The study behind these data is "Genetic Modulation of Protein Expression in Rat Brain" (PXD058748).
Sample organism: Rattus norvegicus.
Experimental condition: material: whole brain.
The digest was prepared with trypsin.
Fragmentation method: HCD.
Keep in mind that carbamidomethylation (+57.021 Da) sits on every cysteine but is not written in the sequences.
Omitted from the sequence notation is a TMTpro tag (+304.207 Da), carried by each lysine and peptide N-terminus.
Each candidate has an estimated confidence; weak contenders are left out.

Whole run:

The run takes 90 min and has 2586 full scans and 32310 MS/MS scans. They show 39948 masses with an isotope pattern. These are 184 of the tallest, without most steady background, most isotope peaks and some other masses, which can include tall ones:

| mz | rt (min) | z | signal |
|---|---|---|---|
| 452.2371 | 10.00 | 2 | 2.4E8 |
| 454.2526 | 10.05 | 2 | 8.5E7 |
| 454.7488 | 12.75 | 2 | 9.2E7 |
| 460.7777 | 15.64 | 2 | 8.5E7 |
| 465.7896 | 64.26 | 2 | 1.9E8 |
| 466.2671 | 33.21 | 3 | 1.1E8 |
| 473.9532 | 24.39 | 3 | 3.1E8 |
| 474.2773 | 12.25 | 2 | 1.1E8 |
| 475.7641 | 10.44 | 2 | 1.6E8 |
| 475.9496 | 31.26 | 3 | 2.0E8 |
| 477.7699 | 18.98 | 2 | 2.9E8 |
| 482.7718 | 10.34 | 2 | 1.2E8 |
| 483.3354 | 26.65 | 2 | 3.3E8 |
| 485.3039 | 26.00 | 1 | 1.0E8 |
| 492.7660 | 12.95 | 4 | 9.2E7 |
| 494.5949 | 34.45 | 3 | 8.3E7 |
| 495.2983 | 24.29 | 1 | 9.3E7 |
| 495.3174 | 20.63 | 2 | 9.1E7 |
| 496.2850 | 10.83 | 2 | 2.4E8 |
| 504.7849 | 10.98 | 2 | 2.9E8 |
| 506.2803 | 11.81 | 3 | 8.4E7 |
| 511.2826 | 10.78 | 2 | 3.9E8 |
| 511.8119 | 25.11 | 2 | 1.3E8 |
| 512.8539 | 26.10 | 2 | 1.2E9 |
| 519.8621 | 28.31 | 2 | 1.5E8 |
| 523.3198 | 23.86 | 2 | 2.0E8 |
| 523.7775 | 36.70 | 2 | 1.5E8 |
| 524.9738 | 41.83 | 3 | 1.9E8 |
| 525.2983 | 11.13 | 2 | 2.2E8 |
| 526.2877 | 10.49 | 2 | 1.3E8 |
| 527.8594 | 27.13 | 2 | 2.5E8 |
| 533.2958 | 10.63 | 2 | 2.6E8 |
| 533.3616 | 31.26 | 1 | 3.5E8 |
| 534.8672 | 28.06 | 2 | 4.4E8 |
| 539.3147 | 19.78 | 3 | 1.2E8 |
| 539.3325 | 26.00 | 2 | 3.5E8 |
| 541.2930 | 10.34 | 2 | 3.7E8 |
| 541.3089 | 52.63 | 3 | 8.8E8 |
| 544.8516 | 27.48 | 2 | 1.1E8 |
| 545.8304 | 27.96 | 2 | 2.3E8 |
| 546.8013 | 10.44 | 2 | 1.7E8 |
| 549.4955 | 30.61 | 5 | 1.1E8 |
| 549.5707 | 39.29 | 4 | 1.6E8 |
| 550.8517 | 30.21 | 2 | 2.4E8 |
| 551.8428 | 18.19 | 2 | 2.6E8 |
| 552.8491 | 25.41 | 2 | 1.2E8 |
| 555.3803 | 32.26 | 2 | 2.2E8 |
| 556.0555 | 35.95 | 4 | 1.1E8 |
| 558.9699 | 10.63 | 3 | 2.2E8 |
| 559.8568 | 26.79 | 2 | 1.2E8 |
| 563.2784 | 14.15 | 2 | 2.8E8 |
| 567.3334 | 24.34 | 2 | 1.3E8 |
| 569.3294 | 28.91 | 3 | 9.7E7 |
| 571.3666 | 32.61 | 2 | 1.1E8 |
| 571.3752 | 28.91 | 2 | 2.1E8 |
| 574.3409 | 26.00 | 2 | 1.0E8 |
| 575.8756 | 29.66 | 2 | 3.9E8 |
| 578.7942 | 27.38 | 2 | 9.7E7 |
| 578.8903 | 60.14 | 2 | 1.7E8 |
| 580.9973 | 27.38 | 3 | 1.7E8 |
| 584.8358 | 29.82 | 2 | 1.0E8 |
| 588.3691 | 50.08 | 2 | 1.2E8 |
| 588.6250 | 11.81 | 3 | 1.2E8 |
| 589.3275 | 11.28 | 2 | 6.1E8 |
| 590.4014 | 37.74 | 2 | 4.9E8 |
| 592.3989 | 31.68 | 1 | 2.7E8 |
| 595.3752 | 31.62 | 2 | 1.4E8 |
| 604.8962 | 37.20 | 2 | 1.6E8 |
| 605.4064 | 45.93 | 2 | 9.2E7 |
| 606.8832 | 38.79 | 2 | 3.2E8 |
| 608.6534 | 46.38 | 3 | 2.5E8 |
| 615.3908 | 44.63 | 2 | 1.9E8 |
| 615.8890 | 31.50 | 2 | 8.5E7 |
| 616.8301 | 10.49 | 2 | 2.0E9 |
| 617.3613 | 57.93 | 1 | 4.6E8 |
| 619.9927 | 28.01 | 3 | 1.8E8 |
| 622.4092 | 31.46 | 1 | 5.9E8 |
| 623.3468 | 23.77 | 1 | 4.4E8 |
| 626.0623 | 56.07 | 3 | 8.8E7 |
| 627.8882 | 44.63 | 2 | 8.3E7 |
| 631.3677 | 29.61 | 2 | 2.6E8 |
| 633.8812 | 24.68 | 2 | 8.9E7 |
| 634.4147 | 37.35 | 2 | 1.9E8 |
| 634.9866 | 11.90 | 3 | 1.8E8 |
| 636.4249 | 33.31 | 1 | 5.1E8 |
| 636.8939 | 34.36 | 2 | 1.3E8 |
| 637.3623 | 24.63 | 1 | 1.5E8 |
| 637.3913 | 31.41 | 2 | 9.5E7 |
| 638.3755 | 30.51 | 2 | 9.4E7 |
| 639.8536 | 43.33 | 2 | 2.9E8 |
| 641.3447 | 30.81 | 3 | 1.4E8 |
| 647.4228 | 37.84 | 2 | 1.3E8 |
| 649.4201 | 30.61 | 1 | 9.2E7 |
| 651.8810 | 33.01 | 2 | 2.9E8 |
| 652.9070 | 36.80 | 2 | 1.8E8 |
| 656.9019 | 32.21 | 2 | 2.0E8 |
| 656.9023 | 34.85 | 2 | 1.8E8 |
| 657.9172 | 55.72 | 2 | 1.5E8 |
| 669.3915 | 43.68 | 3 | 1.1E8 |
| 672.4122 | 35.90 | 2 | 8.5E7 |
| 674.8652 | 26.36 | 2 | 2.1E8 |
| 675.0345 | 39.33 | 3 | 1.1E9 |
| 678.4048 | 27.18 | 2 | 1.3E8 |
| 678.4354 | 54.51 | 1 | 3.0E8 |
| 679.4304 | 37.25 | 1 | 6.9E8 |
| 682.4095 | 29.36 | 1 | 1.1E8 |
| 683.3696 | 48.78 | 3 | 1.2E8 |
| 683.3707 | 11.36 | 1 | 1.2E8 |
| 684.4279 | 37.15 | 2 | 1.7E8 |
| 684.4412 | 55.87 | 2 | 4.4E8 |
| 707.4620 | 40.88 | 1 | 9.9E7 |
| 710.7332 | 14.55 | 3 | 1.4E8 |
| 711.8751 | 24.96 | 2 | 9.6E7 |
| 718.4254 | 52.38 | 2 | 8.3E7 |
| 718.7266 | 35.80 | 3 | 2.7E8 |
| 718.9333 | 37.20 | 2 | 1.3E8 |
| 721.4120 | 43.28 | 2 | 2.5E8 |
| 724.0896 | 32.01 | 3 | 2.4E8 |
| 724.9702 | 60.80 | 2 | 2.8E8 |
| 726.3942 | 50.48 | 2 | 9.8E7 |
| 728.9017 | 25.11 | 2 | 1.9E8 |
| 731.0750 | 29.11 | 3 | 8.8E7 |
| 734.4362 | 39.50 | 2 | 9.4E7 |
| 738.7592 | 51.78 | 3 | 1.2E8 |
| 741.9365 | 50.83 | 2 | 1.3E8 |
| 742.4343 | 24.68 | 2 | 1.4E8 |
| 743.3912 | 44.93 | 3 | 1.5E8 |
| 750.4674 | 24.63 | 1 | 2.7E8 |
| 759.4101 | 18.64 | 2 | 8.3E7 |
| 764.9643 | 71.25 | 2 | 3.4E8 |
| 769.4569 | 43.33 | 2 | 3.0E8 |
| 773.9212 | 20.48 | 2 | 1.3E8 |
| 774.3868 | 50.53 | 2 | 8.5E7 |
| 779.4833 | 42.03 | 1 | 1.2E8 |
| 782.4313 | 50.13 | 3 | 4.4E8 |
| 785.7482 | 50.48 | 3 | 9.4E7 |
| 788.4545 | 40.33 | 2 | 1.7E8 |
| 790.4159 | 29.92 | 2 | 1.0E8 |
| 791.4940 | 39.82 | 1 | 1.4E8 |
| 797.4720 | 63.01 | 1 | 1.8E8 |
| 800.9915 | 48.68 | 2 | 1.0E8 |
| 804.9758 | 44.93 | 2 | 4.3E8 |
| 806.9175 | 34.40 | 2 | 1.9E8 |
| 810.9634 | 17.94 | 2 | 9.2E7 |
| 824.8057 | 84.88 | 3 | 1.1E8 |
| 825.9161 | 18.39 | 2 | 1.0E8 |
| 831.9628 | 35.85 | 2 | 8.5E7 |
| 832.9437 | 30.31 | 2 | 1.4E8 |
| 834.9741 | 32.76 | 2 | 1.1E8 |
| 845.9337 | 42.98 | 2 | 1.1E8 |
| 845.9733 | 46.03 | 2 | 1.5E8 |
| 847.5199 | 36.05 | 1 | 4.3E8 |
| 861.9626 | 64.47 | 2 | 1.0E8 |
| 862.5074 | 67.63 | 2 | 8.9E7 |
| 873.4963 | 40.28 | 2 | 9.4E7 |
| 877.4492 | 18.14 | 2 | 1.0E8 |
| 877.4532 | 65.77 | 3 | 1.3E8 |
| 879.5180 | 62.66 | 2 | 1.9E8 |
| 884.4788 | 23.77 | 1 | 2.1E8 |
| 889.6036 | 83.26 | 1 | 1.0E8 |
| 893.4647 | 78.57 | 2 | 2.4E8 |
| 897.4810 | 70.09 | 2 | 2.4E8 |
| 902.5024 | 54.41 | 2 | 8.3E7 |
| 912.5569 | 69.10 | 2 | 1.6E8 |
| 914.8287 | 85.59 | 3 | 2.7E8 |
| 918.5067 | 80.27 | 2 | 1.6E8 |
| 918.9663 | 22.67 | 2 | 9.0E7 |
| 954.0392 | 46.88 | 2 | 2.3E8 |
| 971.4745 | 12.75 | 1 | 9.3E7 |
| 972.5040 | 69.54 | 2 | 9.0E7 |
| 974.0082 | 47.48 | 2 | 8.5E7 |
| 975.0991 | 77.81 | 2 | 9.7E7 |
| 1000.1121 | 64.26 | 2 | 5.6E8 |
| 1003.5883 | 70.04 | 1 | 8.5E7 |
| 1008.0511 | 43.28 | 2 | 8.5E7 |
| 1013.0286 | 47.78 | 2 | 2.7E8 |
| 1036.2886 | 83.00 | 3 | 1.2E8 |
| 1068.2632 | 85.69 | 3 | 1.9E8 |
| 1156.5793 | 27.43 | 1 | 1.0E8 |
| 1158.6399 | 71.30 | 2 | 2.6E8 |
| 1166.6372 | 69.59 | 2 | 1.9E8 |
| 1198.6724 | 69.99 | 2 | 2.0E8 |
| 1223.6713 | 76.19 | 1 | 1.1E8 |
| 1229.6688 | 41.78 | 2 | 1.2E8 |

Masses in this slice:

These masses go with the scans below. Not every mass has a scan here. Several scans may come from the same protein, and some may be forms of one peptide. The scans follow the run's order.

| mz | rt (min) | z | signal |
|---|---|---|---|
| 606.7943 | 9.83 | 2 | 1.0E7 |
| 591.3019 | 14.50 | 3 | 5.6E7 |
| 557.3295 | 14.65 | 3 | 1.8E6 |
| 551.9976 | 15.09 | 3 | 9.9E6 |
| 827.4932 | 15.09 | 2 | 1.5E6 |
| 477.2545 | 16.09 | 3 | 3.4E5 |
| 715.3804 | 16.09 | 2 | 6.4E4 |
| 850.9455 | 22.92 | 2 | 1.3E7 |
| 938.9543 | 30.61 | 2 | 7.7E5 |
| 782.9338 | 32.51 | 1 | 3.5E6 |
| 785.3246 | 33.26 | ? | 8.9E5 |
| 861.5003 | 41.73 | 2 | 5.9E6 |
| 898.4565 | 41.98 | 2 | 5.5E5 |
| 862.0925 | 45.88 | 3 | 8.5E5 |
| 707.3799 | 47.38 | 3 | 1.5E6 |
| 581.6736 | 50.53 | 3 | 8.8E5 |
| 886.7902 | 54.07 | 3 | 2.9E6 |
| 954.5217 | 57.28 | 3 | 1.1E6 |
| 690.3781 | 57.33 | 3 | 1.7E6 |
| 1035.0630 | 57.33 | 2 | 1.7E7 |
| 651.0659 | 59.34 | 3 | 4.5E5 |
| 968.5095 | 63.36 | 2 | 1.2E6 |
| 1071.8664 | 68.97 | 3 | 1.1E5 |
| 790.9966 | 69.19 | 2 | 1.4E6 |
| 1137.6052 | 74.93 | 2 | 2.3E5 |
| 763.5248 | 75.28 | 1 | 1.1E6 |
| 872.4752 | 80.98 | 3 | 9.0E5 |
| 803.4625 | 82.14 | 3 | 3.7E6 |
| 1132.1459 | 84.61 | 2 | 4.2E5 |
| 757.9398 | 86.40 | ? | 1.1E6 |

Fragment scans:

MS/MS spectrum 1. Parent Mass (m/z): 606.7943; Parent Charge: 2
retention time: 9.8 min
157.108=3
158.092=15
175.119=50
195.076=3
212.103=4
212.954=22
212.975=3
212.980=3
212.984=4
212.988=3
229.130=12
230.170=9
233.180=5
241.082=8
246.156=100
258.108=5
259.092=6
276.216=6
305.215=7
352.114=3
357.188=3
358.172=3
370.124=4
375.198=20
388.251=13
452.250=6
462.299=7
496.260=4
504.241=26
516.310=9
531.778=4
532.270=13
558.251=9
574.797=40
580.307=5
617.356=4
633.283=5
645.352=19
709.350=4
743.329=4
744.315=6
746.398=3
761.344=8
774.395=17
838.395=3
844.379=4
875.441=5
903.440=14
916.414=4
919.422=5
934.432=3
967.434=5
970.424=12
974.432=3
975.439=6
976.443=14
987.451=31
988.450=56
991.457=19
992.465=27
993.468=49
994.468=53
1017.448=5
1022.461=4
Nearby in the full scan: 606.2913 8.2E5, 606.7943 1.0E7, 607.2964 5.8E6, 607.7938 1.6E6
Putative peptide: M[Oxidation]QEEEAR (confidence 99%)
Protein: Scribble planar cell polarity protein (Scrib, A0ABK0LKA1)
Marked peaks: 175.119 -> y1; 246.156 -> y2; 375.198 -> y3; 504.241 -> y4; 633.283 -> y5; 761.344 -> y6; 452.250 -> b1; 580.307 -> b2; 709.350 -> b3; 838.395 -> b4; 967.434 -> b5; 157.108 -> y1-H2O; 158.092 -> y1-NH3; 229.130 -> y2-NH3; 357.188 -> y3-H2O; 358.172 -> y3-NH3; 743.329 -> y6-H2O; 744.315 -> y6-NH3; 516.310 -> b2-CH4SO; 645.352 -> b3-CH4SO; 774.395 -> b4-CH4SO; 903.440 -> b5-CH4SO; 574.797 -> precursor-CH4SO++; 305.215 -> tag ion

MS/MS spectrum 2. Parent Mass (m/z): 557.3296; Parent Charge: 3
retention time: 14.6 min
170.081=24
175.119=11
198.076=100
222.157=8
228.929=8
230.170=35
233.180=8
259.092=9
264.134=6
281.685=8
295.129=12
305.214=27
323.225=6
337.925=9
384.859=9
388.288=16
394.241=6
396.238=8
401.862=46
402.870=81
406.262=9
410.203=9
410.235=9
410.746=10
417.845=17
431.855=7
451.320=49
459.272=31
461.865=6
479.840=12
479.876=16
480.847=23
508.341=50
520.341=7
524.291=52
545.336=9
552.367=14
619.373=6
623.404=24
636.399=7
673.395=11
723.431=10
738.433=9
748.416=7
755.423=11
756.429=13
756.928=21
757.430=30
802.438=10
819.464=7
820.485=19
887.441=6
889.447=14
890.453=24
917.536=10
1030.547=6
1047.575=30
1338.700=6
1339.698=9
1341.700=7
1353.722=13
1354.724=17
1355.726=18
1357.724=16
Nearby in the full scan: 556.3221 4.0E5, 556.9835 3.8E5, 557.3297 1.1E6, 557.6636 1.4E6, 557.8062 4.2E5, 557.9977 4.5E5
Putative peptide: TRQELDATK (confidence 99%)
Protein: ELKS/RAB6-interacting/CAST family member 2 (Erc2, A0A8I6AK27)
Marked peaks: 451.320 -> y1; 552.367 -> y2; 623.404 -> y3; 738.433 -> y4; 406.262 -> b1; 281.685 -> b2++; 819.464 -> b4; 410.235 -> b4++; 1047.575 -> b6; 524.291 -> b6++; 545.336 -> b2-NH3; 673.395 -> b3-NH3; 802.438 -> b4-NH3; 1030.547 -> b6-NH3; 305.214 -> tag ion

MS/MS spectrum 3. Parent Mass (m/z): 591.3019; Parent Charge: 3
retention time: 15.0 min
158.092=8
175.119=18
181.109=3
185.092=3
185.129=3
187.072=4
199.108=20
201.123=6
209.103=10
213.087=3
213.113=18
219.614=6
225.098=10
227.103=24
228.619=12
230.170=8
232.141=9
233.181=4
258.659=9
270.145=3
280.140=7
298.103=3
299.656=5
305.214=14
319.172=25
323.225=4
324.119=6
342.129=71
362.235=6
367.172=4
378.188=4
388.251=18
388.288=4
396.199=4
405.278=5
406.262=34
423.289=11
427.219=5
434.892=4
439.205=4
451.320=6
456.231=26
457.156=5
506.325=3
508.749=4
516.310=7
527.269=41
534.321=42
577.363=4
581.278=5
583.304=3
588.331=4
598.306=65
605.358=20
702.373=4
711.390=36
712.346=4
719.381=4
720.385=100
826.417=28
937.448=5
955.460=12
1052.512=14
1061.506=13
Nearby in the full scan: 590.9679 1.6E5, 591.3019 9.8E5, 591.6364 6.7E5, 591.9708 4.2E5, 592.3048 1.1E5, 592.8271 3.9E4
Putative peptide: TQADPEDIAAHSGR (confidence 99%)
Protein: Ribosome quality control complex subunit NEMF (Nemf, A0A8I6A9M7)
Marked peaks: 175.119 -> y1; 232.141 -> y2; 319.172 -> y3; 456.231 -> y4; 228.619 -> y4++; 527.269 -> y5; 598.306 -> y6; 299.656 -> y6++; 711.390 -> y7; 826.417 -> y8; 955.460 -> y9; 1052.512 -> y10; 406.262 -> b1; 534.321 -> b2; 605.358 -> b3; 720.385 -> b4; 1061.506 -> b7; 158.092 -> y1-NH3; 439.205 -> y4-NH3; 219.614 -> y4-H2O++; 581.278 -> y6-NH3; 937.448 -> y9-H2O; 516.310 -> b2-H2O; 588.331 -> b3-NH3; 702.373 -> b4-H2O; 506.325 -> a2; 577.363 -> a3; 181.109 -> int AH-CO; 185.092 -> int DP-CO; 185.129 -> int IA; 187.072 -> int AD; 199.108 -> int PE-CO; 209.103 -> int AH; 213.087 -> int DP; 225.098 -> int HS; 227.103 -> int PE; 280.140 -> int AAH; 324.119 -> int DPE-H2O; 342.129 -> int DPE; 367.172 -> int AAHS; 457.156 -> int DPED; 305.214 -> tag ion

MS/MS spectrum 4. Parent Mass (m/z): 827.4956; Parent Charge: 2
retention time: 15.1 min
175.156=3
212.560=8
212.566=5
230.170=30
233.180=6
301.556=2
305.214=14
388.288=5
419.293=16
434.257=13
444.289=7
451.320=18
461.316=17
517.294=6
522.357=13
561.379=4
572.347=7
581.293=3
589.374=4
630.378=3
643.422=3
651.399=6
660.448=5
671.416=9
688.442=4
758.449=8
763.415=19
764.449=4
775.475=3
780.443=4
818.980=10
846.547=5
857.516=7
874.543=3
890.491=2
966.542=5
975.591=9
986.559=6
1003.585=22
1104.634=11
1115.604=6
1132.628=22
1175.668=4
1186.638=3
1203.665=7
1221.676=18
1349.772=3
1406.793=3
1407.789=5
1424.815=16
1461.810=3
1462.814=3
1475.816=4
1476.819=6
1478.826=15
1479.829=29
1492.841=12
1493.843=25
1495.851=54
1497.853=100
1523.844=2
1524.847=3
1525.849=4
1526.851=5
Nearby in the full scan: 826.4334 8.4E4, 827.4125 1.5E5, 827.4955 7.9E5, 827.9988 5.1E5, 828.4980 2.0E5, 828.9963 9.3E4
Putative peptide: RQVSVEEAK (confidence 99%)
Protein: Ras-related protein Ral-A (Rala, P63322)
Marked peaks: 451.320 -> y1; 522.357 -> y2; 651.399 -> y3; 780.443 -> y4; 966.542 -> y6; 461.316 -> b1; 589.374 -> b2; 688.442 -> b3; 775.475 -> b4; 874.543 -> b5; 1003.585 -> b6; 1132.628 -> b7; 1203.665 -> b8; 763.415 -> y4-NH3; 1175.668 -> y8-H2O; 572.347 -> b2-NH3; 671.416 -> b3-NH3; 758.449 -> b4-NH3; 857.516 -> b5-NH3; 986.559 -> b6-NH3; 1115.604 -> b7-NH3; 1186.638 -> b8-NH3; 561.379 -> a2; 660.448 -> a3; 846.547 -> a5; 975.591 -> a6; 1104.634 -> a7; 818.980 -> precursor-NH3++; 305.214 -> tag ion

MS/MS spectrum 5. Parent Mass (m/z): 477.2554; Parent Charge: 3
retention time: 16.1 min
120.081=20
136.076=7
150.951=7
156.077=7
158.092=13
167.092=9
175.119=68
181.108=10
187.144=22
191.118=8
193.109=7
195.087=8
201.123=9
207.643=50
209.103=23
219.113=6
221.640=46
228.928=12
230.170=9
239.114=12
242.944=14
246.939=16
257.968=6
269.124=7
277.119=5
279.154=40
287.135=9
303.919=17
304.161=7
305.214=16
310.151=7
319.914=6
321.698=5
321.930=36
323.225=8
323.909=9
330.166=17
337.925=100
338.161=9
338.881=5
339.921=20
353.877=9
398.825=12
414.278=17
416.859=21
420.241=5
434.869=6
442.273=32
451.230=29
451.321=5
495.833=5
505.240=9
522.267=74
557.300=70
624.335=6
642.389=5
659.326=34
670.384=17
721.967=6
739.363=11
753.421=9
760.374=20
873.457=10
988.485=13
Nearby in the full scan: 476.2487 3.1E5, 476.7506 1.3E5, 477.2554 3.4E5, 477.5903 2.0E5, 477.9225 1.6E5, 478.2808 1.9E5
Putative peptide: HDLTHAFER (confidence 99%)
Protein: E3 ubiquitin-protein ligase MIB2 (Mib2, Q68LP1)
Marked peaks: 175.119 -> y1; 304.161 -> y2; 451.230 -> y3; 522.267 -> y4; 659.326 -> y5; 330.166 -> y5++; 760.374 -> y6; 873.457 -> y7; 988.485 -> y8; 442.273 -> b1; 221.640 -> b1++; 557.300 -> b2; 279.154 -> b2++; 670.384 -> b3; 158.092 -> y1-NH3; 287.135 -> y2-NH3; 505.240 -> y4-NH3; 753.421 -> b4-H2O; 414.278 -> a1; 642.389 -> a3; 181.108 -> int HA-CO; 191.118 -> int AF-CO; 209.103 -> int HA; 219.113 -> int AF; 239.114 -> int TH; 277.119 -> int FE; 310.151 -> int THA; 120.081 -> immonium F; 305.214 -> tag ion

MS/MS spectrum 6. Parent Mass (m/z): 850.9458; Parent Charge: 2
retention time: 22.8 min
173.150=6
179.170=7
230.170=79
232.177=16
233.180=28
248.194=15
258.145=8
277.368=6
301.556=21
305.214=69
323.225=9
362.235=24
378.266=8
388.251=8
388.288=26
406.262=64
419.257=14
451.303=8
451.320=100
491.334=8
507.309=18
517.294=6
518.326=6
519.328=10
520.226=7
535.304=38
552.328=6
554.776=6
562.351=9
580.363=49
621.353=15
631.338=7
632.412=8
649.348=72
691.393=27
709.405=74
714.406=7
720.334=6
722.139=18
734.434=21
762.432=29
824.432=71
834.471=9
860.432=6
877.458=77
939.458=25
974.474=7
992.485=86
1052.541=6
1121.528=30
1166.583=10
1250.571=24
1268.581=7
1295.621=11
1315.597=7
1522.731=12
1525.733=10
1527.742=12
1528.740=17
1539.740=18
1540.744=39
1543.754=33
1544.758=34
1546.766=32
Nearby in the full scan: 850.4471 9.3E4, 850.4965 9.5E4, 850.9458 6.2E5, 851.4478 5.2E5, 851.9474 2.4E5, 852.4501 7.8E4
Putative peptide: TENLDDEEK (confidence 99%)
Protein: Lymphocyte cytosolic protein 1 (Lcp1, A0A8I6G984)
Marked peaks: 451.320 -> y1; 580.363 -> y2; 709.405 -> y3; 824.432 -> y4; 939.458 -> y5; 1052.541 -> y6; 1166.583 -> y7; 1295.621 -> y8; 406.262 -> b1; 535.304 -> b2; 649.348 -> b3; 762.432 -> b4; 877.458 -> b5; 992.485 -> b6; 1121.528 -> b7; 1250.571 -> b8; 562.351 -> y2-H2O; 691.393 -> y3-H2O; 517.294 -> b2-H2O; 631.338 -> b3-H2O; 860.432 -> b5-NH3; 974.474 -> b6-H2O; 378.266 -> a1; 507.309 -> a2; 621.353 -> a3; 734.434 -> a4; 305.214 -> tag ion

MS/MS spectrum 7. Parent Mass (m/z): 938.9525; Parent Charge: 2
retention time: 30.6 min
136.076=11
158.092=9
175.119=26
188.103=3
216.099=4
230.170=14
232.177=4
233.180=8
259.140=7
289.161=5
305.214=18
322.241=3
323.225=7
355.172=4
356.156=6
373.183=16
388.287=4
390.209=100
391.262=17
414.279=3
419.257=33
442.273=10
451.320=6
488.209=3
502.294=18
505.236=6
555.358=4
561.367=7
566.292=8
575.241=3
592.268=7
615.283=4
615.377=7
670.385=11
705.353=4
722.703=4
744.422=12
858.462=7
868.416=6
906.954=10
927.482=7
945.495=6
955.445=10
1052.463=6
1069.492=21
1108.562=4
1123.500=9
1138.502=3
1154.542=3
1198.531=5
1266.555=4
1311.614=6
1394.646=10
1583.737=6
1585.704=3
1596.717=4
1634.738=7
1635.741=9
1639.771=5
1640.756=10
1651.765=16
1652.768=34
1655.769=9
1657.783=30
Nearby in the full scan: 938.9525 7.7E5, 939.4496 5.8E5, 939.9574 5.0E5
Putative peptide: NM[Oxidation]IENSYLSDNTR (confidence 99%)
Protein: Rho GTPase-activating protein 5 (Arhgap5, A6HBI5)
Marked peaks: 175.119 -> y1; 390.209 -> y3; 505.236 -> y4; 592.268 -> y5; 705.353 -> y6; 868.416 -> y7; 955.445 -> y8; 1069.492 -> y9; 1198.531 -> y10; 1311.614 -> y11; 419.257 -> b1; 566.292 -> b2; 158.092 -> y1-NH3; 259.140 -> y2-NH3; 373.183 -> y3-NH3; 488.209 -> y4-NH3; 575.241 -> y5-NH3; 1052.463 -> y9-NH3; 1394.646 -> y12-CH4SO; 502.294 -> b2-CH4SO; 615.377 -> b3-CH4SO; 744.422 -> b4-CH4SO; 858.462 -> b5-CH4SO; 945.495 -> b6-CH4SO; 1108.562 -> b7-CH4SO; 1154.542 -> b7-H2O; 1583.737 -> b11-H2O; 391.262 -> a1; 906.954 -> precursor-CH4SO++; 188.103 -> int NT-CO; 216.099 -> int NT; 136.076 -> immonium Y; 305.214 -> tag ion

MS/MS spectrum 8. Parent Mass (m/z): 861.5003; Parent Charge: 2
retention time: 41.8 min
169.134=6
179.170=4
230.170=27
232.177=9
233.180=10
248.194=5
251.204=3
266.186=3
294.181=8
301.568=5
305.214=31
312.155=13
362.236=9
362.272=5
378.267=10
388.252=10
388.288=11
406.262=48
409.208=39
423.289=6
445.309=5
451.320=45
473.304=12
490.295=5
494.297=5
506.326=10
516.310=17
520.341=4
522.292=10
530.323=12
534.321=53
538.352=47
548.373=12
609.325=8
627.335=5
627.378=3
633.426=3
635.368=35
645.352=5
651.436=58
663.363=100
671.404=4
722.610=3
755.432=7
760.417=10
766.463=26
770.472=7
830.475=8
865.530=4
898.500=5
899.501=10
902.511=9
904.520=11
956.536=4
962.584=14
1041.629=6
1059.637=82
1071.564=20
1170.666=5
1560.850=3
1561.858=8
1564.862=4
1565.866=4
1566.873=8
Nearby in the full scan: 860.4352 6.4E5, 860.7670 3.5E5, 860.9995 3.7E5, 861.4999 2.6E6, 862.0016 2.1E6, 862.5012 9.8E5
Putative peptide: TQEPPVDLSK (confidence 99%)
Protein: Myosin light chain 6B like 1 (Myl6bl1, M0RDP3)
Marked peaks: 451.320 -> y1; 538.352 -> y2; 651.436 -> y3; 766.463 -> y4; 865.530 -> y5; 962.584 -> y6; 1059.637 -> y7; 530.323 -> y7++; 406.262 -> b1; 534.321 -> b2; 663.363 -> b3; 760.417 -> b4; 956.536 -> b6; 1071.564 -> b7; 520.341 -> y2-H2O; 633.426 -> y3-H2O; 1041.629 -> y7-H2O; 1170.666 -> y8-H2O; 516.310 -> b2-H2O; 645.352 -> b3-H2O; 378.267 -> a1; 506.326 -> a2; 635.368 -> a3; 294.181 -> int PPV; 312.155 -> int PVD; 409.208 -> int PPVD; 522.292 -> int PPVDL; 609.325 -> int PPVDLS; 305.214 -> tag ion

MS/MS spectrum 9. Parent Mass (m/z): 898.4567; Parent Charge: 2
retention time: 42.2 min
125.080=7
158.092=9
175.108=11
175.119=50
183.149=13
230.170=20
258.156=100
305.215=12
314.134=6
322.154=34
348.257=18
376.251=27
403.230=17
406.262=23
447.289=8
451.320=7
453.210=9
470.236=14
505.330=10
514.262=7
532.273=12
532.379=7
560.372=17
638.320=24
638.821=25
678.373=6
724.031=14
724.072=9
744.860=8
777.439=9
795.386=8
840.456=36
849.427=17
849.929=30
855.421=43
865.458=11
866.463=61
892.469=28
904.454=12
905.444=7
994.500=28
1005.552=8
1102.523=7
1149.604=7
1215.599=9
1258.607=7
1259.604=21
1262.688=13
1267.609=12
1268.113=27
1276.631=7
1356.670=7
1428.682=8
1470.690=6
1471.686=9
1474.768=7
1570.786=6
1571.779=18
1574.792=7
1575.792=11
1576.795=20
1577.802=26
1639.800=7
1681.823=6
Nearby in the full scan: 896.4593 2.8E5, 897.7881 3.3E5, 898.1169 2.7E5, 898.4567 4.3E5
Putative peptide: AGSGTVDISGLPDM[Oxidation]R (confidence 90%)
Protein: RCG51764, isoform CRA_e (rCG_51764, A6K3C3)
Marked peaks: 175.119 -> y1; 322.154 -> y2; 904.454 -> y8; 376.251 -> b1; 678.373 -> b5; 777.439 -> b6; 892.469 -> b7; 1005.552 -> b8; 1149.604 -> b10; 1262.688 -> b11; 1474.768 -> b13; 158.092 -> y1-NH3; 258.156 -> y2-CH4SO; 470.236 -> y4-CH4SO; 840.456 -> y8-CH4SO; 1258.607 -> y12-H2O; 1356.670 -> y14-CH4SO; 348.257 -> a1; 866.463 -> precursor-CH4SO++; 305.215 -> tag ion

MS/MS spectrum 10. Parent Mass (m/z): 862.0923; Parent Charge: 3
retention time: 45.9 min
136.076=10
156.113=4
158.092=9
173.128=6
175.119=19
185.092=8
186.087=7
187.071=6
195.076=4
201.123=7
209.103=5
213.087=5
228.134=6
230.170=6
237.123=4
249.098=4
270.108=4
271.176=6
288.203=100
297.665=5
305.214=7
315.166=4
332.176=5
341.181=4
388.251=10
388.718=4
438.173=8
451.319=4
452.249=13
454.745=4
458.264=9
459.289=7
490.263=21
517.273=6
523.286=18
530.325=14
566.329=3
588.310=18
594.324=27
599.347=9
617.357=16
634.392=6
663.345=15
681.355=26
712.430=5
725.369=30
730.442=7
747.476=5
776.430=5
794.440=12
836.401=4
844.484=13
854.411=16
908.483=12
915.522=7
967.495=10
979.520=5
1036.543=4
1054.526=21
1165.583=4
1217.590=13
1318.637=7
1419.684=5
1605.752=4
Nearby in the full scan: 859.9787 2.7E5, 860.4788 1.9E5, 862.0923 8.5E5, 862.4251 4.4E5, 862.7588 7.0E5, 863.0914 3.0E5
Putative peptide: M[Oxidation]AASLNAGETTYSLEHANDLR (confidence 99%)
Protein: Rabenosyn, RAB effector (Rbsn, D3ZL11)
Marked peaks: 175.119 -> y1; 288.203 -> y2; 517.273 -> y4; 588.310 -> y5; 725.369 -> y6; 854.411 -> y7; 967.495 -> y8; 1054.526 -> y9; 1217.590 -> y10; 1318.637 -> y11; 1419.684 -> y12; 1605.752 -> y14; 452.249 -> b1; 523.286 -> b2; 594.324 -> b3; 681.355 -> b4; 794.440 -> b5; 908.483 -> b6; 979.520 -> b7; 1036.543 -> b8; 1165.583 -> b9; 158.092 -> y1-NH3; 271.176 -> y2-NH3; 836.401 -> y7-H2O; 459.289 -> b2-CH4SO; 530.325 -> b3-CH4SO; 617.357 -> b4-CH4SO; 663.345 -> b4-H2O; 730.442 -> b5-CH4SO; 776.430 -> b5-H2O; 844.484 -> b6-CH4SO; 915.522 -> b7-CH4SO; 566.329 -> a3; 173.128 -> int SL-CO; 186.087 -> int NA; 187.071 -> int GE; 201.123 -> int SL; 209.103 -> int HA; 228.134 -> int LN; 315.166 -> int SLN; 438.173 -> int HAND; 136.076 -> immonium Y; 305.214 -> tag ion

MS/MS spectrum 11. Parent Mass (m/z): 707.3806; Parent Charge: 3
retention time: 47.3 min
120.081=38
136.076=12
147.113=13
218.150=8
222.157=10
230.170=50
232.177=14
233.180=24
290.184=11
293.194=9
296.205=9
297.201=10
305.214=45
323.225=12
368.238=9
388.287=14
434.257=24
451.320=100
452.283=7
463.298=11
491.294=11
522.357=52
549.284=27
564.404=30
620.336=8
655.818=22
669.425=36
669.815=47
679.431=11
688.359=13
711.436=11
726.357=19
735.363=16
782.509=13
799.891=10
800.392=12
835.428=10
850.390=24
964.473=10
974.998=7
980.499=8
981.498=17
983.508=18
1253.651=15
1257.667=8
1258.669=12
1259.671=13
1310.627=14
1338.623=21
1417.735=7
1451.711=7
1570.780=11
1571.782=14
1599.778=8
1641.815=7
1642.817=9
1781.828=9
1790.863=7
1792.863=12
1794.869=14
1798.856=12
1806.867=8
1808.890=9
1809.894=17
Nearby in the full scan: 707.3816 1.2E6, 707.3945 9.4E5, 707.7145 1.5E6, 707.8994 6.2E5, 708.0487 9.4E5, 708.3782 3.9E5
Putative peptide: EDRFENNELFAK (confidence 99%)
Protein: Protein diaphanous homolog 1 (Diaph1, F1M775)
Marked peaks: 451.320 -> y1; 522.357 -> y2; 669.425 -> y3; 782.509 -> y4; 434.257 -> b1; 549.284 -> b2; 981.498 -> b5; 1338.623 -> b8; 669.815 -> b8++; 1451.711 -> b9; 726.357 -> b9++; 799.891 -> b10++; 688.359 -> b3-NH3; 835.428 -> b4-NH3; 964.473 -> b5-NH3; 1310.627 -> a8; 120.081 -> immonium F; 305.214 -> tag ion; 800.392 -> b10++ isotope

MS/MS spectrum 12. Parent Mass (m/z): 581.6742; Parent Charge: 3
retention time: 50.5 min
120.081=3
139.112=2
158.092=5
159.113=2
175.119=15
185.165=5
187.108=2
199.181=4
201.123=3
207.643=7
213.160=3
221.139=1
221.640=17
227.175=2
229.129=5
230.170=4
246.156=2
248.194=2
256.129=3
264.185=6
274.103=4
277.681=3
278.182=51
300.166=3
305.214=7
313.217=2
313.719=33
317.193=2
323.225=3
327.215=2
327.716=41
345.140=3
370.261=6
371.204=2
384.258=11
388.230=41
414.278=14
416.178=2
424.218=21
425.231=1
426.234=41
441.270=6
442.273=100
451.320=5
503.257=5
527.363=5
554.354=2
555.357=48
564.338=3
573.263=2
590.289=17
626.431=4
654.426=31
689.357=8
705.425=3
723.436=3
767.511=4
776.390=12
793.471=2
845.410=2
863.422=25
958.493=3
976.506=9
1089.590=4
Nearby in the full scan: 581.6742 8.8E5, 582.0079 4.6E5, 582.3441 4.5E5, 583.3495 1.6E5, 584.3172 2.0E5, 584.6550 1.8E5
Putative peptide: HLVILSSVSDAAAR (confidence 99%)
Protein: Alpha-mannosidase (Man2b1, F7FG85)
Marked peaks: 175.119 -> y1; 246.156 -> y2; 317.193 -> y3; 388.230 -> y4; 503.257 -> y5; 590.289 -> y6; 689.357 -> y7; 776.390 -> y8; 863.422 -> y9; 976.506 -> y10; 1089.590 -> y11; 442.273 -> b1; 221.640 -> b1++; 555.357 -> b2; 278.182 -> b2++; 654.426 -> b3; 327.716 -> b3++; 767.511 -> b4; 384.258 -> b4++; 158.092 -> y1-NH3; 229.129 -> y2-NH3; 300.166 -> y3-NH3; 371.204 -> y4-NH3; 573.263 -> y6-NH3; 845.410 -> y9-H2O; 958.493 -> y10-H2O; 414.278 -> a1; 527.363 -> a2; 626.431 -> a3; 159.113 -> int SV-CO; 185.165 -> int LV-CO; 187.108 -> int SV; 199.181 -> int IL-CO; 201.123 -> int LS; 213.160 -> int LV; 227.175 -> int IL; 274.103 -> int SDA; 345.140 -> int SDAA; 305.214 -> tag ion

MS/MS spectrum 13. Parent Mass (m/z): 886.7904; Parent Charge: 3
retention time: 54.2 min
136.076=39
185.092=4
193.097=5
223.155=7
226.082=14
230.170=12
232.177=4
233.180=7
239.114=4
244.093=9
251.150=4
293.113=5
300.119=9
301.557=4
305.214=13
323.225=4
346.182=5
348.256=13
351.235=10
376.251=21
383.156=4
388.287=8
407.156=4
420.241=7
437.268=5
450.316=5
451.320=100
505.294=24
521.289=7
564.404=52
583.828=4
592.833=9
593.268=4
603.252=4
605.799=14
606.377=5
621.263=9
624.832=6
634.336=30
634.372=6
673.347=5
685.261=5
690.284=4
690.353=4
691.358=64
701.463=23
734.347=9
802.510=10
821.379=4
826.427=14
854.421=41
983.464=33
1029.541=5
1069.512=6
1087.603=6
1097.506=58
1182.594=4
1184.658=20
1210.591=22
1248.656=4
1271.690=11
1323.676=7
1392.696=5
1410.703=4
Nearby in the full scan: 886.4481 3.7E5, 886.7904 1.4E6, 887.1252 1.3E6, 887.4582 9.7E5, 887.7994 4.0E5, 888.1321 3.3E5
Putative peptide: AEEGYENLLSPSDM[Oxidation]THIK (confidence 99%)
Protein: Alpha-2-macroglobulin receptor-associated protein (Lrpap1, Q99068)
Marked peaks: 451.320 -> y1; 564.404 -> y2; 701.463 -> y3; 351.235 -> y3++; 802.510 -> y4; 1248.656 -> y8; 624.832 -> y8++; 376.251 -> b1; 505.294 -> b2; 634.336 -> b3; 691.358 -> b4; 854.421 -> b5; 983.464 -> b6; 1097.506 -> b7; 1210.591 -> b8; 1323.676 -> b9; 1410.703 -> b10; 1087.603 -> y7-CH4SO; 1184.658 -> y8-CH4SO; 592.833 -> y8-CH4SO++; 1271.690 -> y9-CH4SO; 673.347 -> b4-H2O; 1392.696 -> b10-H2O; 348.256 -> a1; 826.427 -> a5; 1069.512 -> a7; 1182.594 -> a8; 185.092 -> int SP; 223.155 -> int HI-CO; 226.082 -> int EN-H2O; 239.114 -> int TH; 244.093 -> int EN; 251.150 -> int HI; 293.113 -> int YE; 300.119 -> int PSD; 407.156 -> int YEN; 685.261 -> int PSDM[Oxidation]TH; 136.076 -> immonium Y; 305.214 -> tag ion

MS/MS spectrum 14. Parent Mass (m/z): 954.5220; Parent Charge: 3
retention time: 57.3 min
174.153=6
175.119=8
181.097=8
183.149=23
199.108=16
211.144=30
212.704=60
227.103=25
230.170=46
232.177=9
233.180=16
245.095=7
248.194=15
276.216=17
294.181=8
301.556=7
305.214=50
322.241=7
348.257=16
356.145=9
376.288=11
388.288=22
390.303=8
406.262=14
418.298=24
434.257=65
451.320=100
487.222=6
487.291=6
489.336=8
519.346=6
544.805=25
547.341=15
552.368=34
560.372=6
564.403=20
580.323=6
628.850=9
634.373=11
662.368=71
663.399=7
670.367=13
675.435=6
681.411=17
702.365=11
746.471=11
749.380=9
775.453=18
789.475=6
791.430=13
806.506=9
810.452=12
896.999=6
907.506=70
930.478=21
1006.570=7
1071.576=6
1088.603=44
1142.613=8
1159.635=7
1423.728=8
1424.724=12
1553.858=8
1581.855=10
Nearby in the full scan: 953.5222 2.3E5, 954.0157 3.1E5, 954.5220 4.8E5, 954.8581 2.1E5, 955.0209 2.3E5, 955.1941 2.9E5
Putative peptide: LAARQEDAPM[Oxidation]IEPLVPEETK (confidence 99%)
Protein: Erythrocyte membrane protein band 4.1-like 3 (Epb41l3, A6KF70)
Marked peaks: 451.320 -> y1; 552.368 -> y2; 681.411 -> y3; 810.452 -> y4; 907.506 -> y5; 1006.570 -> y6; 418.298 -> b1; 489.336 -> b2; 560.372 -> b3; 487.291 -> b6++; 1088.603 -> b7; 544.805 -> b7++; 1159.635 -> b8; 580.323 -> b8++; 628.850 -> b9++; 702.365 -> b10++; 663.399 -> y3-H2O; 1071.576 -> b7-NH3; 1142.613 -> b8-NH3; 1581.855 -> b12-CH4SO; 390.303 -> a1; 356.145 -> int PEE; 487.222 -> int PM[Oxidation]IE; 305.214 -> tag ion

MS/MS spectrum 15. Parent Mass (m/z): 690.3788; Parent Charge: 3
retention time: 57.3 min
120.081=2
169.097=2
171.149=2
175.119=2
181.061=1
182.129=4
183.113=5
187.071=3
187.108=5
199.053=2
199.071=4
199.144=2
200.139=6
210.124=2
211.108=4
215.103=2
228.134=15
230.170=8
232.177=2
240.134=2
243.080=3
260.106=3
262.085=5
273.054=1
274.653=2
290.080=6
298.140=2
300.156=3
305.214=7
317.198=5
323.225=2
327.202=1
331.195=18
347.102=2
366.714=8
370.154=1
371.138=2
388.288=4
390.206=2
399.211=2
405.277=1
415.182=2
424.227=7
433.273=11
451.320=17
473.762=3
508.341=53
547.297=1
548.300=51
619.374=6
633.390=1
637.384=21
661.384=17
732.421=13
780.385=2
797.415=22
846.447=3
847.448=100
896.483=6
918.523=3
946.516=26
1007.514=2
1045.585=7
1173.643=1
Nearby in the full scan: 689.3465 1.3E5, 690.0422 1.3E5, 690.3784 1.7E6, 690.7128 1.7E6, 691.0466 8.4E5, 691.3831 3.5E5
Putative peptide: QDLADVVQVCEGK (confidence 99%)
Protein: Cytoplasmic dynein 1 heavy chain 1 (Dync1h1, P38650)
Marked peaks: 451.320 -> y1; 508.341 -> y2; 637.384 -> y3; 797.415 -> y4; 399.211 -> y4++; 896.483 -> y5; 433.273 -> b1; 548.300 -> b2; 661.384 -> b3; 732.421 -> b4; 847.448 -> b5; 946.516 -> b6; 1045.585 -> b7; 1173.643 -> b8; 619.374 -> y3-H2O; 780.385 -> y4-NH3; 390.206 -> y4-H2O++; 1007.514 -> y6-NH3; 405.277 -> a1; 633.390 -> a3; 918.523 -> a6; 171.149 -> int VV-CO; 187.071 -> int AD; 187.108 -> int DV-CO; 199.144 -> int VV; 200.139 -> int VQ-CO; 215.103 -> int DV; 228.134 -> int VQ; 260.106 -> int VC; 262.085 -> int CE-CO; 290.080 -> int CE; 300.156 -> int DLA; 327.202 -> int VVQ; 347.102 -> int CEG; 415.182 -> int DLAD; 305.214 -> tag ion

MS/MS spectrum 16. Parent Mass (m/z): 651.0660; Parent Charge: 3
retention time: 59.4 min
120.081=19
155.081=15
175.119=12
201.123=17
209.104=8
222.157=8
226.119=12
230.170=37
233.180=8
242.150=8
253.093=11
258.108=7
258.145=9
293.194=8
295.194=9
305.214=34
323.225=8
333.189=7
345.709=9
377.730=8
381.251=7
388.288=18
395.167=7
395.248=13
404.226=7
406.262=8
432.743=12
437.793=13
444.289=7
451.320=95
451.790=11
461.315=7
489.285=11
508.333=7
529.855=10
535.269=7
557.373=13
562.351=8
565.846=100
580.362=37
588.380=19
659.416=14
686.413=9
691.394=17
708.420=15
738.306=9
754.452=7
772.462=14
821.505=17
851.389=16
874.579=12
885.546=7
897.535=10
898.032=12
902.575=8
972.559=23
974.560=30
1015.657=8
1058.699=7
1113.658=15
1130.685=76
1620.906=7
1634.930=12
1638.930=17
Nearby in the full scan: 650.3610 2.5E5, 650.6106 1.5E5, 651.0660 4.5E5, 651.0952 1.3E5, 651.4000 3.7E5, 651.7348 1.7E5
Putative peptide: RIQSLLDIQEK (confidence 99%)
Protein: Ubiquitin carboxyl-terminal hydrolase 7 (Usp7, Q4VSI4)
Marked peaks: 451.320 -> y1; 580.362 -> y2; 708.420 -> y3; 821.505 -> y4; 461.315 -> b1; 395.248 -> b4++; 902.575 -> b5; 451.790 -> b5++; 1015.657 -> b6; 508.333 -> b6++; 1130.685 -> b7; 565.846 -> b7++; 686.413 -> b9++; 562.351 -> y2-H2O; 691.394 -> y3-NH3; 345.709 -> y3-H2O++; 557.373 -> b2-NH3; 772.462 -> b4-NH3; 885.546 -> b5-NH3; 1113.658 -> b7-NH3; 874.579 -> a5; 201.123 -> int SL; 242.150 -> int IQ; 258.108 -> int QE; 305.214 -> tag ion

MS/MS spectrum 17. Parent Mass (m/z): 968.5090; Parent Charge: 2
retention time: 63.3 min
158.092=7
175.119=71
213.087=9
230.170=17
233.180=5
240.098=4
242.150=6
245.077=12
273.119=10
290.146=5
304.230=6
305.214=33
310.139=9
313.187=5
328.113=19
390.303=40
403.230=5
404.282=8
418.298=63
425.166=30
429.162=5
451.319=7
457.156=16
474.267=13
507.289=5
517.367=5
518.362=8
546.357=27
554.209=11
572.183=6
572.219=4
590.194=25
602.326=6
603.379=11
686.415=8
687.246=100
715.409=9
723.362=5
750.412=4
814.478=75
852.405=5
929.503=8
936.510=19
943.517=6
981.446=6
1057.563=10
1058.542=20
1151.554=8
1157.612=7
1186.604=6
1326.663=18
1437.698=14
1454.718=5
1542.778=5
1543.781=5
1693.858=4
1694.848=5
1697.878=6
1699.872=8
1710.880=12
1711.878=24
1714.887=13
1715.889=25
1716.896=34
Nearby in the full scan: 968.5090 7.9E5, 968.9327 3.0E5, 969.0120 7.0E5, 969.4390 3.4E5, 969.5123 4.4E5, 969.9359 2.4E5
Putative peptide: LQGM[Oxidation]EQDVLQAIDR (confidence 99%)
Protein: NCK interacting protein with SH3 domain (Nckipsd, D3ZWX4)
Marked peaks: 175.119 -> y1; 290.146 -> y2; 403.230 -> y3; 474.267 -> y4; 602.326 -> y5; 715.409 -> y6; 814.478 -> y7; 929.503 -> y8; 1057.563 -> y9; 1186.604 -> y10; 418.298 -> b1; 546.357 -> b2; 603.379 -> b3; 750.412 -> b4; 158.092 -> y1-NH3; 273.119 -> y2-NH3; 1326.663 -> y12-CH4SO; 1454.718 -> y13-CH4SO; 686.415 -> b4-CH4SO; 943.517 -> b6-CH4SO; 1058.542 -> b7-CH4SO; 1157.612 -> b8-CH4SO; 390.303 -> a1; 518.362 -> a2; 936.510 -> precursor-CH4SO++; 313.187 -> int LQA; 305.214 -> tag ion

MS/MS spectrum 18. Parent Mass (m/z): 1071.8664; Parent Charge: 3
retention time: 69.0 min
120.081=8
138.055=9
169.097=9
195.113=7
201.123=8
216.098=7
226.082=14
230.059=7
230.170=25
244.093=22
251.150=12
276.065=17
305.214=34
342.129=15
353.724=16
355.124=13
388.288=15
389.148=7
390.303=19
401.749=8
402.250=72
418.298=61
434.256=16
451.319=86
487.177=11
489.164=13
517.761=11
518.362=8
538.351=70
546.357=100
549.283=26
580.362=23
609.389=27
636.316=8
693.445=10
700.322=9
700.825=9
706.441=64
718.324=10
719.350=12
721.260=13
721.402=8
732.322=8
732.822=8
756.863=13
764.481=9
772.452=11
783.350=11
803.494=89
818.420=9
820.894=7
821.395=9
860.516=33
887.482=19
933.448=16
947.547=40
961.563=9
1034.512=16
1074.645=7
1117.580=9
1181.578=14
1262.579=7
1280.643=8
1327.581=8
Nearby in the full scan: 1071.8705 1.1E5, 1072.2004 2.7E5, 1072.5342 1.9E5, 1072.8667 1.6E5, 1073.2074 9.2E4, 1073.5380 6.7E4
Putative peptide: EDSM[Oxidation]VDNSQHLQIEELM[Oxidation]NALEK (confidence 90%)
Protein: ELKS/RAB6-interacting/CAST family member 2 (Erc2, A0A8I6AK27)
Marked peaks: 451.319 -> y1; 580.362 -> y2; 693.445 -> y3; 764.481 -> y4; 434.256 -> b1; 549.283 -> b2; 636.316 -> b3; 783.350 -> b4; 732.322 -> b10++; 860.516 -> y5-H2O; 961.563 -> y6-CH4SO; 1074.645 -> y7-CH4SO; 1280.643 -> y19-H2O++; 719.350 -> b4-CH4SO; 818.420 -> b5-CH4SO; 933.448 -> b6-CH4SO; 1262.579 -> b9-CH4SO; 305.214 -> tag ion; 732.822 -> b10++ isotope

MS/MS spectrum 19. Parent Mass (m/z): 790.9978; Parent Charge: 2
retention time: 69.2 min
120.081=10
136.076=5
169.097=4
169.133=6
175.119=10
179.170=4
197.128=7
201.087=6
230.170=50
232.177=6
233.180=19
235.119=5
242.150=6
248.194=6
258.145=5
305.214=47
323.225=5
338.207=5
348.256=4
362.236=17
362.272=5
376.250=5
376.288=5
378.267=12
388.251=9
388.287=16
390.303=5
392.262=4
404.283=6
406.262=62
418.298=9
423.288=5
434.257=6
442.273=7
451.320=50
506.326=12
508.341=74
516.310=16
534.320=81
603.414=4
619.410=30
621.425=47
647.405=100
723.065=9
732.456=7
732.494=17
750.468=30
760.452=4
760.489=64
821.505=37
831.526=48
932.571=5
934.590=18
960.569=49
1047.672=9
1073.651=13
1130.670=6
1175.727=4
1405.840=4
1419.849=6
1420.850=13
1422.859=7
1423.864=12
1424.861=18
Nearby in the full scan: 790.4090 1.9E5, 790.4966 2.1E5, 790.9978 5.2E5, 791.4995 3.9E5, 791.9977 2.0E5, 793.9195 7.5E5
Putative peptide: TQLLAELGK (confidence 99%)
Protein: Spectrin alpha chain, erythrocytic 1 (Spta1, D4A678)
Marked peaks: 451.320 -> y1; 508.341 -> y2; 621.425 -> y3; 750.468 -> y4; 821.505 -> y5; 934.590 -> y6; 1047.672 -> y7; 1175.727 -> y8; 406.262 -> b1; 534.320 -> b2; 647.405 -> b3; 760.489 -> b4; 831.526 -> b5; 960.569 -> b6; 1073.651 -> b7; 1130.670 -> b8; 603.414 -> y3-H2O; 732.456 -> y4-H2O; 516.310 -> b2-H2O; 378.267 -> a1; 506.326 -> a2; 619.410 -> a3; 732.494 -> a4; 932.571 -> a6; 201.087 -> int AE; 242.150 -> int QL; 305.214 -> tag ion

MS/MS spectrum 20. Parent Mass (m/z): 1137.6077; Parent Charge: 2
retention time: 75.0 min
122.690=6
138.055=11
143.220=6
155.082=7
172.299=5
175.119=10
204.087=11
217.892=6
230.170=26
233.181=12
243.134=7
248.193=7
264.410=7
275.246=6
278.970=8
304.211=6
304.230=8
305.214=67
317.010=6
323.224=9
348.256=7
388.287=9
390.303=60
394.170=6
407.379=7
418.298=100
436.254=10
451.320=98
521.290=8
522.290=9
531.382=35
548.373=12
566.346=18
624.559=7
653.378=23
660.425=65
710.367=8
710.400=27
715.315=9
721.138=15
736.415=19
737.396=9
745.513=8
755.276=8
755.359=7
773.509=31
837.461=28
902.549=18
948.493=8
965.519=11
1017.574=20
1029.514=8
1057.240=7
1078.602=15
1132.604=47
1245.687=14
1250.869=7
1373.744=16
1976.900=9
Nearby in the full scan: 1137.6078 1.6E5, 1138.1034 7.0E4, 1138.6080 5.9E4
Putative peptide: ILELEDDIQTM[Oxidation]SDK (confidence 99%)
Protein: Calcium-binding and coiled-coil domain-containing protein 1 (Calcoco1, Q66HR5)
Marked peaks: 451.320 -> y1; 566.346 -> y2; 653.378 -> y3; 1029.514 -> y6; 418.298 -> b1; 531.382 -> b2; 660.425 -> b3; 773.509 -> b4; 902.549 -> b5; 1017.574 -> b6; 1132.604 -> b7; 1245.687 -> b8; 1373.744 -> b9; 736.415 -> y4-CH4SO; 837.461 -> y5-CH4SO; 965.519 -> y6-CH4SO; 1078.602 -> y7-CH4SO; 390.303 -> a1; 745.513 -> a4; 243.134 -> int LE; 305.214 -> tag ion

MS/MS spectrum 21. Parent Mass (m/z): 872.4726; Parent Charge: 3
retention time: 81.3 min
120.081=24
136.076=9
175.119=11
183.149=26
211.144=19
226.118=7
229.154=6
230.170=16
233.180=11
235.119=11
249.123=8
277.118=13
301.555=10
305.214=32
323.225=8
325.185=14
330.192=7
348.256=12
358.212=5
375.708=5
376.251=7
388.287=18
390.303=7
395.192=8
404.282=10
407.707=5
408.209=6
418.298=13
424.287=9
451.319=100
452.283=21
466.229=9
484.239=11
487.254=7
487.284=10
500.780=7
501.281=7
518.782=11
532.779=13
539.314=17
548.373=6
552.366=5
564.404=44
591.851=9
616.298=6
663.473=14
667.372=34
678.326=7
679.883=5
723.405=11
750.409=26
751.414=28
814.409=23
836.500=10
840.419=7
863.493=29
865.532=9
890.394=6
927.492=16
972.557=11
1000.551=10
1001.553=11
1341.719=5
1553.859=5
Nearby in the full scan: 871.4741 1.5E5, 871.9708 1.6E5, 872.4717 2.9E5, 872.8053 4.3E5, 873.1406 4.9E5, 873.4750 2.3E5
Putative peptide: FSQM[Oxidation]LHPIFEEASDVIK (confidence 99%)
Protein: Endoplasmic reticulum resident protein 44 (Erp44, A6KJF6)
Marked peaks: 451.319 -> y1; 564.404 -> y2; 663.473 -> y3; 865.532 -> y5; 1341.719 -> y9; 452.283 -> b1; 539.314 -> b2; 667.372 -> b3; 814.409 -> b4; 927.492 -> b5; 532.779 -> b6++; 840.419 -> b11++; 750.409 -> b4-CH4SO; 863.493 -> b5-CH4SO; 1000.551 -> b6-CH4SO; 424.287 -> a1; 358.212 -> int PIF; 487.254 -> int PIFE; 616.298 -> int PIFEE; 120.081 -> immonium F; 305.214 -> tag ion; 1001.553 -> b6-CH4SO isotope

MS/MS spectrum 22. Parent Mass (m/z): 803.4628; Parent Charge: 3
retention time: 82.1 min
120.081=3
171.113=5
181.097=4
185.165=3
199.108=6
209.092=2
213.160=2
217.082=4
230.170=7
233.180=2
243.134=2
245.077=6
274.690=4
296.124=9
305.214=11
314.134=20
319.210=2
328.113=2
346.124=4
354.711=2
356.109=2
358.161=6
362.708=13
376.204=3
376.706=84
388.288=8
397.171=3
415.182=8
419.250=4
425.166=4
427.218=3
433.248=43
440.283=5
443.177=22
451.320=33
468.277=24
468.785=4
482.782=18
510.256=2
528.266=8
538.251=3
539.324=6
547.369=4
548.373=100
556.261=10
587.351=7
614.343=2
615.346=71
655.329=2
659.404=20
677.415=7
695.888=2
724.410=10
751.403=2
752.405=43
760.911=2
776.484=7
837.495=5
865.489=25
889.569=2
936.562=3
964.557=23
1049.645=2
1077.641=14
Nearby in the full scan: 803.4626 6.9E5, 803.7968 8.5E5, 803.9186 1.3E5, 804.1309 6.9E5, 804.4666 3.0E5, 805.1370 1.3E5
Putative peptide: YFHLVLPTDELVEPK (confidence 99%)
Protein: Plexin-D1 (Plxnd1, D4AA77)
Marked peaks: 451.320 -> y1; 548.373 -> y2; 274.690 -> y2++; 677.415 -> y3; 776.484 -> y4; 889.569 -> y5; 468.277 -> b1; 615.346 -> b2; 752.405 -> b3; 376.706 -> b3++; 865.489 -> b4; 433.248 -> b4++; 964.557 -> b5; 482.782 -> b5++; 1077.641 -> b6; 539.324 -> b6++; 695.888 -> b9++; 659.404 -> y3-H2O; 751.403 -> b10-H2O++; 440.283 -> a1; 587.351 -> a2; 724.410 -> a3; 837.495 -> a4; 936.562 -> a5; 1049.645 -> a6; 171.113 -> int PT-CO; 181.097 -> int PT-H2O; 185.165 -> int LV-CO; 199.108 -> int PT; 213.160 -> int LV; 217.082 -> int TD; 243.134 -> int EL; 245.077 -> int DE; 296.124 -> int PTD-H2O; 314.134 -> int PTD; 328.113 -> int TDE-H2O; 346.124 -> int TDE; 358.161 -> int DEL; 427.218 -> int LPTD; 443.177 -> int PTDE; 556.261 -> int PTDEL; 655.329 -> int PTDELV; 120.081 -> immonium F; 305.214 -> tag ion

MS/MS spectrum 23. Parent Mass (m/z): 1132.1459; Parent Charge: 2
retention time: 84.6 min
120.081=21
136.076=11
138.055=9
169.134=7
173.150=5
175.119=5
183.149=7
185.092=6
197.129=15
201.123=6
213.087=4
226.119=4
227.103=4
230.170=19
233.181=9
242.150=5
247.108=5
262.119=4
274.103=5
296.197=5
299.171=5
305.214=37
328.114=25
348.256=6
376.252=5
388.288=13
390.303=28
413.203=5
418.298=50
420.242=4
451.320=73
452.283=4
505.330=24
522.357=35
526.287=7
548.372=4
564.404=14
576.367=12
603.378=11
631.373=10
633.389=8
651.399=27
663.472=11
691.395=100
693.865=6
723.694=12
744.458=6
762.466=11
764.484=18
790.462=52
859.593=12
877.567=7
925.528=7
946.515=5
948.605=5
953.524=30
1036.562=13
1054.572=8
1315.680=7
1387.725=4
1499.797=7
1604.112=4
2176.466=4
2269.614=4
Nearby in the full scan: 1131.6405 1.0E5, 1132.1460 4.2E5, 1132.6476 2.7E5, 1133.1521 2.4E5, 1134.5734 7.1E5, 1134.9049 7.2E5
Putative peptide: LSADVYTFNALIEAK (confidence 99%)
Protein: Small ribosomal subunit protein mS39 (Ptcd3, A0A8I6ANU2)
Marked peaks: 451.320 -> y1; 522.357 -> y2; 651.399 -> y3; 764.484 -> y4; 877.567 -> y5; 948.605 -> y6; 418.298 -> b1; 505.330 -> b2; 576.367 -> b3; 691.395 -> b4; 790.462 -> b5; 953.524 -> b6; 1054.572 -> b7; 1315.680 -> b9; 1499.797 -> b11; 633.389 -> y3-H2O; 1036.562 -> b7-H2O; 390.303 -> a1; 548.372 -> a3; 762.466 -> a5; 925.528 -> a6; 262.119 -> int FN; 274.103 -> int SAD; 299.171 -> int NAL; 120.081 -> immonium F; 136.076 -> immonium Y; 305.214 -> tag ion

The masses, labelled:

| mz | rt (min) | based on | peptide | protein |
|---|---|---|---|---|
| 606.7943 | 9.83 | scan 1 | M[Oxidation]QEEEAR | Scrib |
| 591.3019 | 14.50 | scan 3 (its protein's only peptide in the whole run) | TQADPEDIAAHSGR | Nemf (rests on one peptide) |
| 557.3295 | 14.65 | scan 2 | TRQELDATK | Erc2 |
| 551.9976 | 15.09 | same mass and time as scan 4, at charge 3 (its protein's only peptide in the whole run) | RQVSVEEAK | Rala (rests on one peptide) |
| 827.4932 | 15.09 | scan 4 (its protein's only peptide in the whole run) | RQVSVEEAK | Rala (rests on one peptide) |
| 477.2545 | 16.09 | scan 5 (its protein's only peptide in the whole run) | HDLTHAFER | Mib2 (rests on one peptide) |
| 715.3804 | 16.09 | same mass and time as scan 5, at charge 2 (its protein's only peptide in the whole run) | HDLTHAFER | Mib2 (rests on one peptide) |
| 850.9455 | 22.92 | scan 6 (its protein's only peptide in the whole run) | TENLDDEEK | Lcp1 (rests on one peptide) |
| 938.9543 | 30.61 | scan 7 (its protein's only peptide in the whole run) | NM[Oxidation]IENSYLSDNTR | Arhgap5 (rests on one peptide) |
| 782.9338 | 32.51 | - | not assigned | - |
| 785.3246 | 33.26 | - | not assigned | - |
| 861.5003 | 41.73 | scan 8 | TQEPPVDLSK | Myl6bl1 |
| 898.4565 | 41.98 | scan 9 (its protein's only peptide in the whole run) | AGSGTVDISGLPDM[Oxidation]R | RCG51764, isoform CRA_e (A6K3C3) (rests on one peptide) |
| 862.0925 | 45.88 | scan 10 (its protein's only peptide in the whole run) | M[Oxidation]AASLNAGETTYSLEHANDLR | Rbsn (rests on one peptide) |
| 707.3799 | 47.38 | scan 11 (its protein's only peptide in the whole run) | EDRFENNELFAK | Diaph1 (rests on one peptide) |
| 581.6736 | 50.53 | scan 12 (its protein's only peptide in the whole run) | HLVILSSVSDAAAR | Man2b1 (rests on one peptide) |
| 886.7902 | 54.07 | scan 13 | AEEGYENLLSPSDM[Oxidation]THIK | Lrpap1 |
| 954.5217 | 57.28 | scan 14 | LAARQEDAPM[Oxidation]IEPLVPEETK | Epb41l3 |
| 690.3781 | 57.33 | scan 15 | QDLADVVQVCEGK | Dync1h1 |
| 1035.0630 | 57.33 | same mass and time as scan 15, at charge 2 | QDLADVVQVCEGK | Dync1h1 |
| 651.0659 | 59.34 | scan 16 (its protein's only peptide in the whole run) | RIQSLLDIQEK | Usp7 (rests on one peptide) |
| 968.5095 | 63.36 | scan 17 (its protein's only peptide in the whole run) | LQGM[Oxidation]EQDVLQAIDR | Nckipsd (rests on one peptide) |
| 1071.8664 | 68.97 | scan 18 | EDSM[Oxidation]VDNSQHLQIEELM[Oxidation]NALEK | Erc2 |
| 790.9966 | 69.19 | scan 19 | TQLLAELGK | Spta1 |
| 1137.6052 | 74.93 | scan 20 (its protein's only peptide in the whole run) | ILELEDDIQTM[Oxidation]SDK | Calcoco1 (rests on one peptide) |
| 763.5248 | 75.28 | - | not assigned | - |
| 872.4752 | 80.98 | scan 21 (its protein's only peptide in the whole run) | FSQM[Oxidation]LHPIFEEASDVIK | Erp44 (rests on one peptide) |
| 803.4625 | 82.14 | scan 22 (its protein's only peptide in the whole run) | YFHLVLPTDELVEPK | Plxnd1 (rests on one peptide) |
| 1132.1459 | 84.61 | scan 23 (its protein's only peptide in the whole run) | LSADVYTFNALIEAK | Ptcd3 (rests on one peptide) |
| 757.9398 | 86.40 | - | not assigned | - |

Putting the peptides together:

- Scans 2 and 18: 2 peptides of ELKS/RAB6-interacting/CAST family member 2 (Erc2, A0A8I6AK27). These scans cover residues 786-816 of its 1119 residues.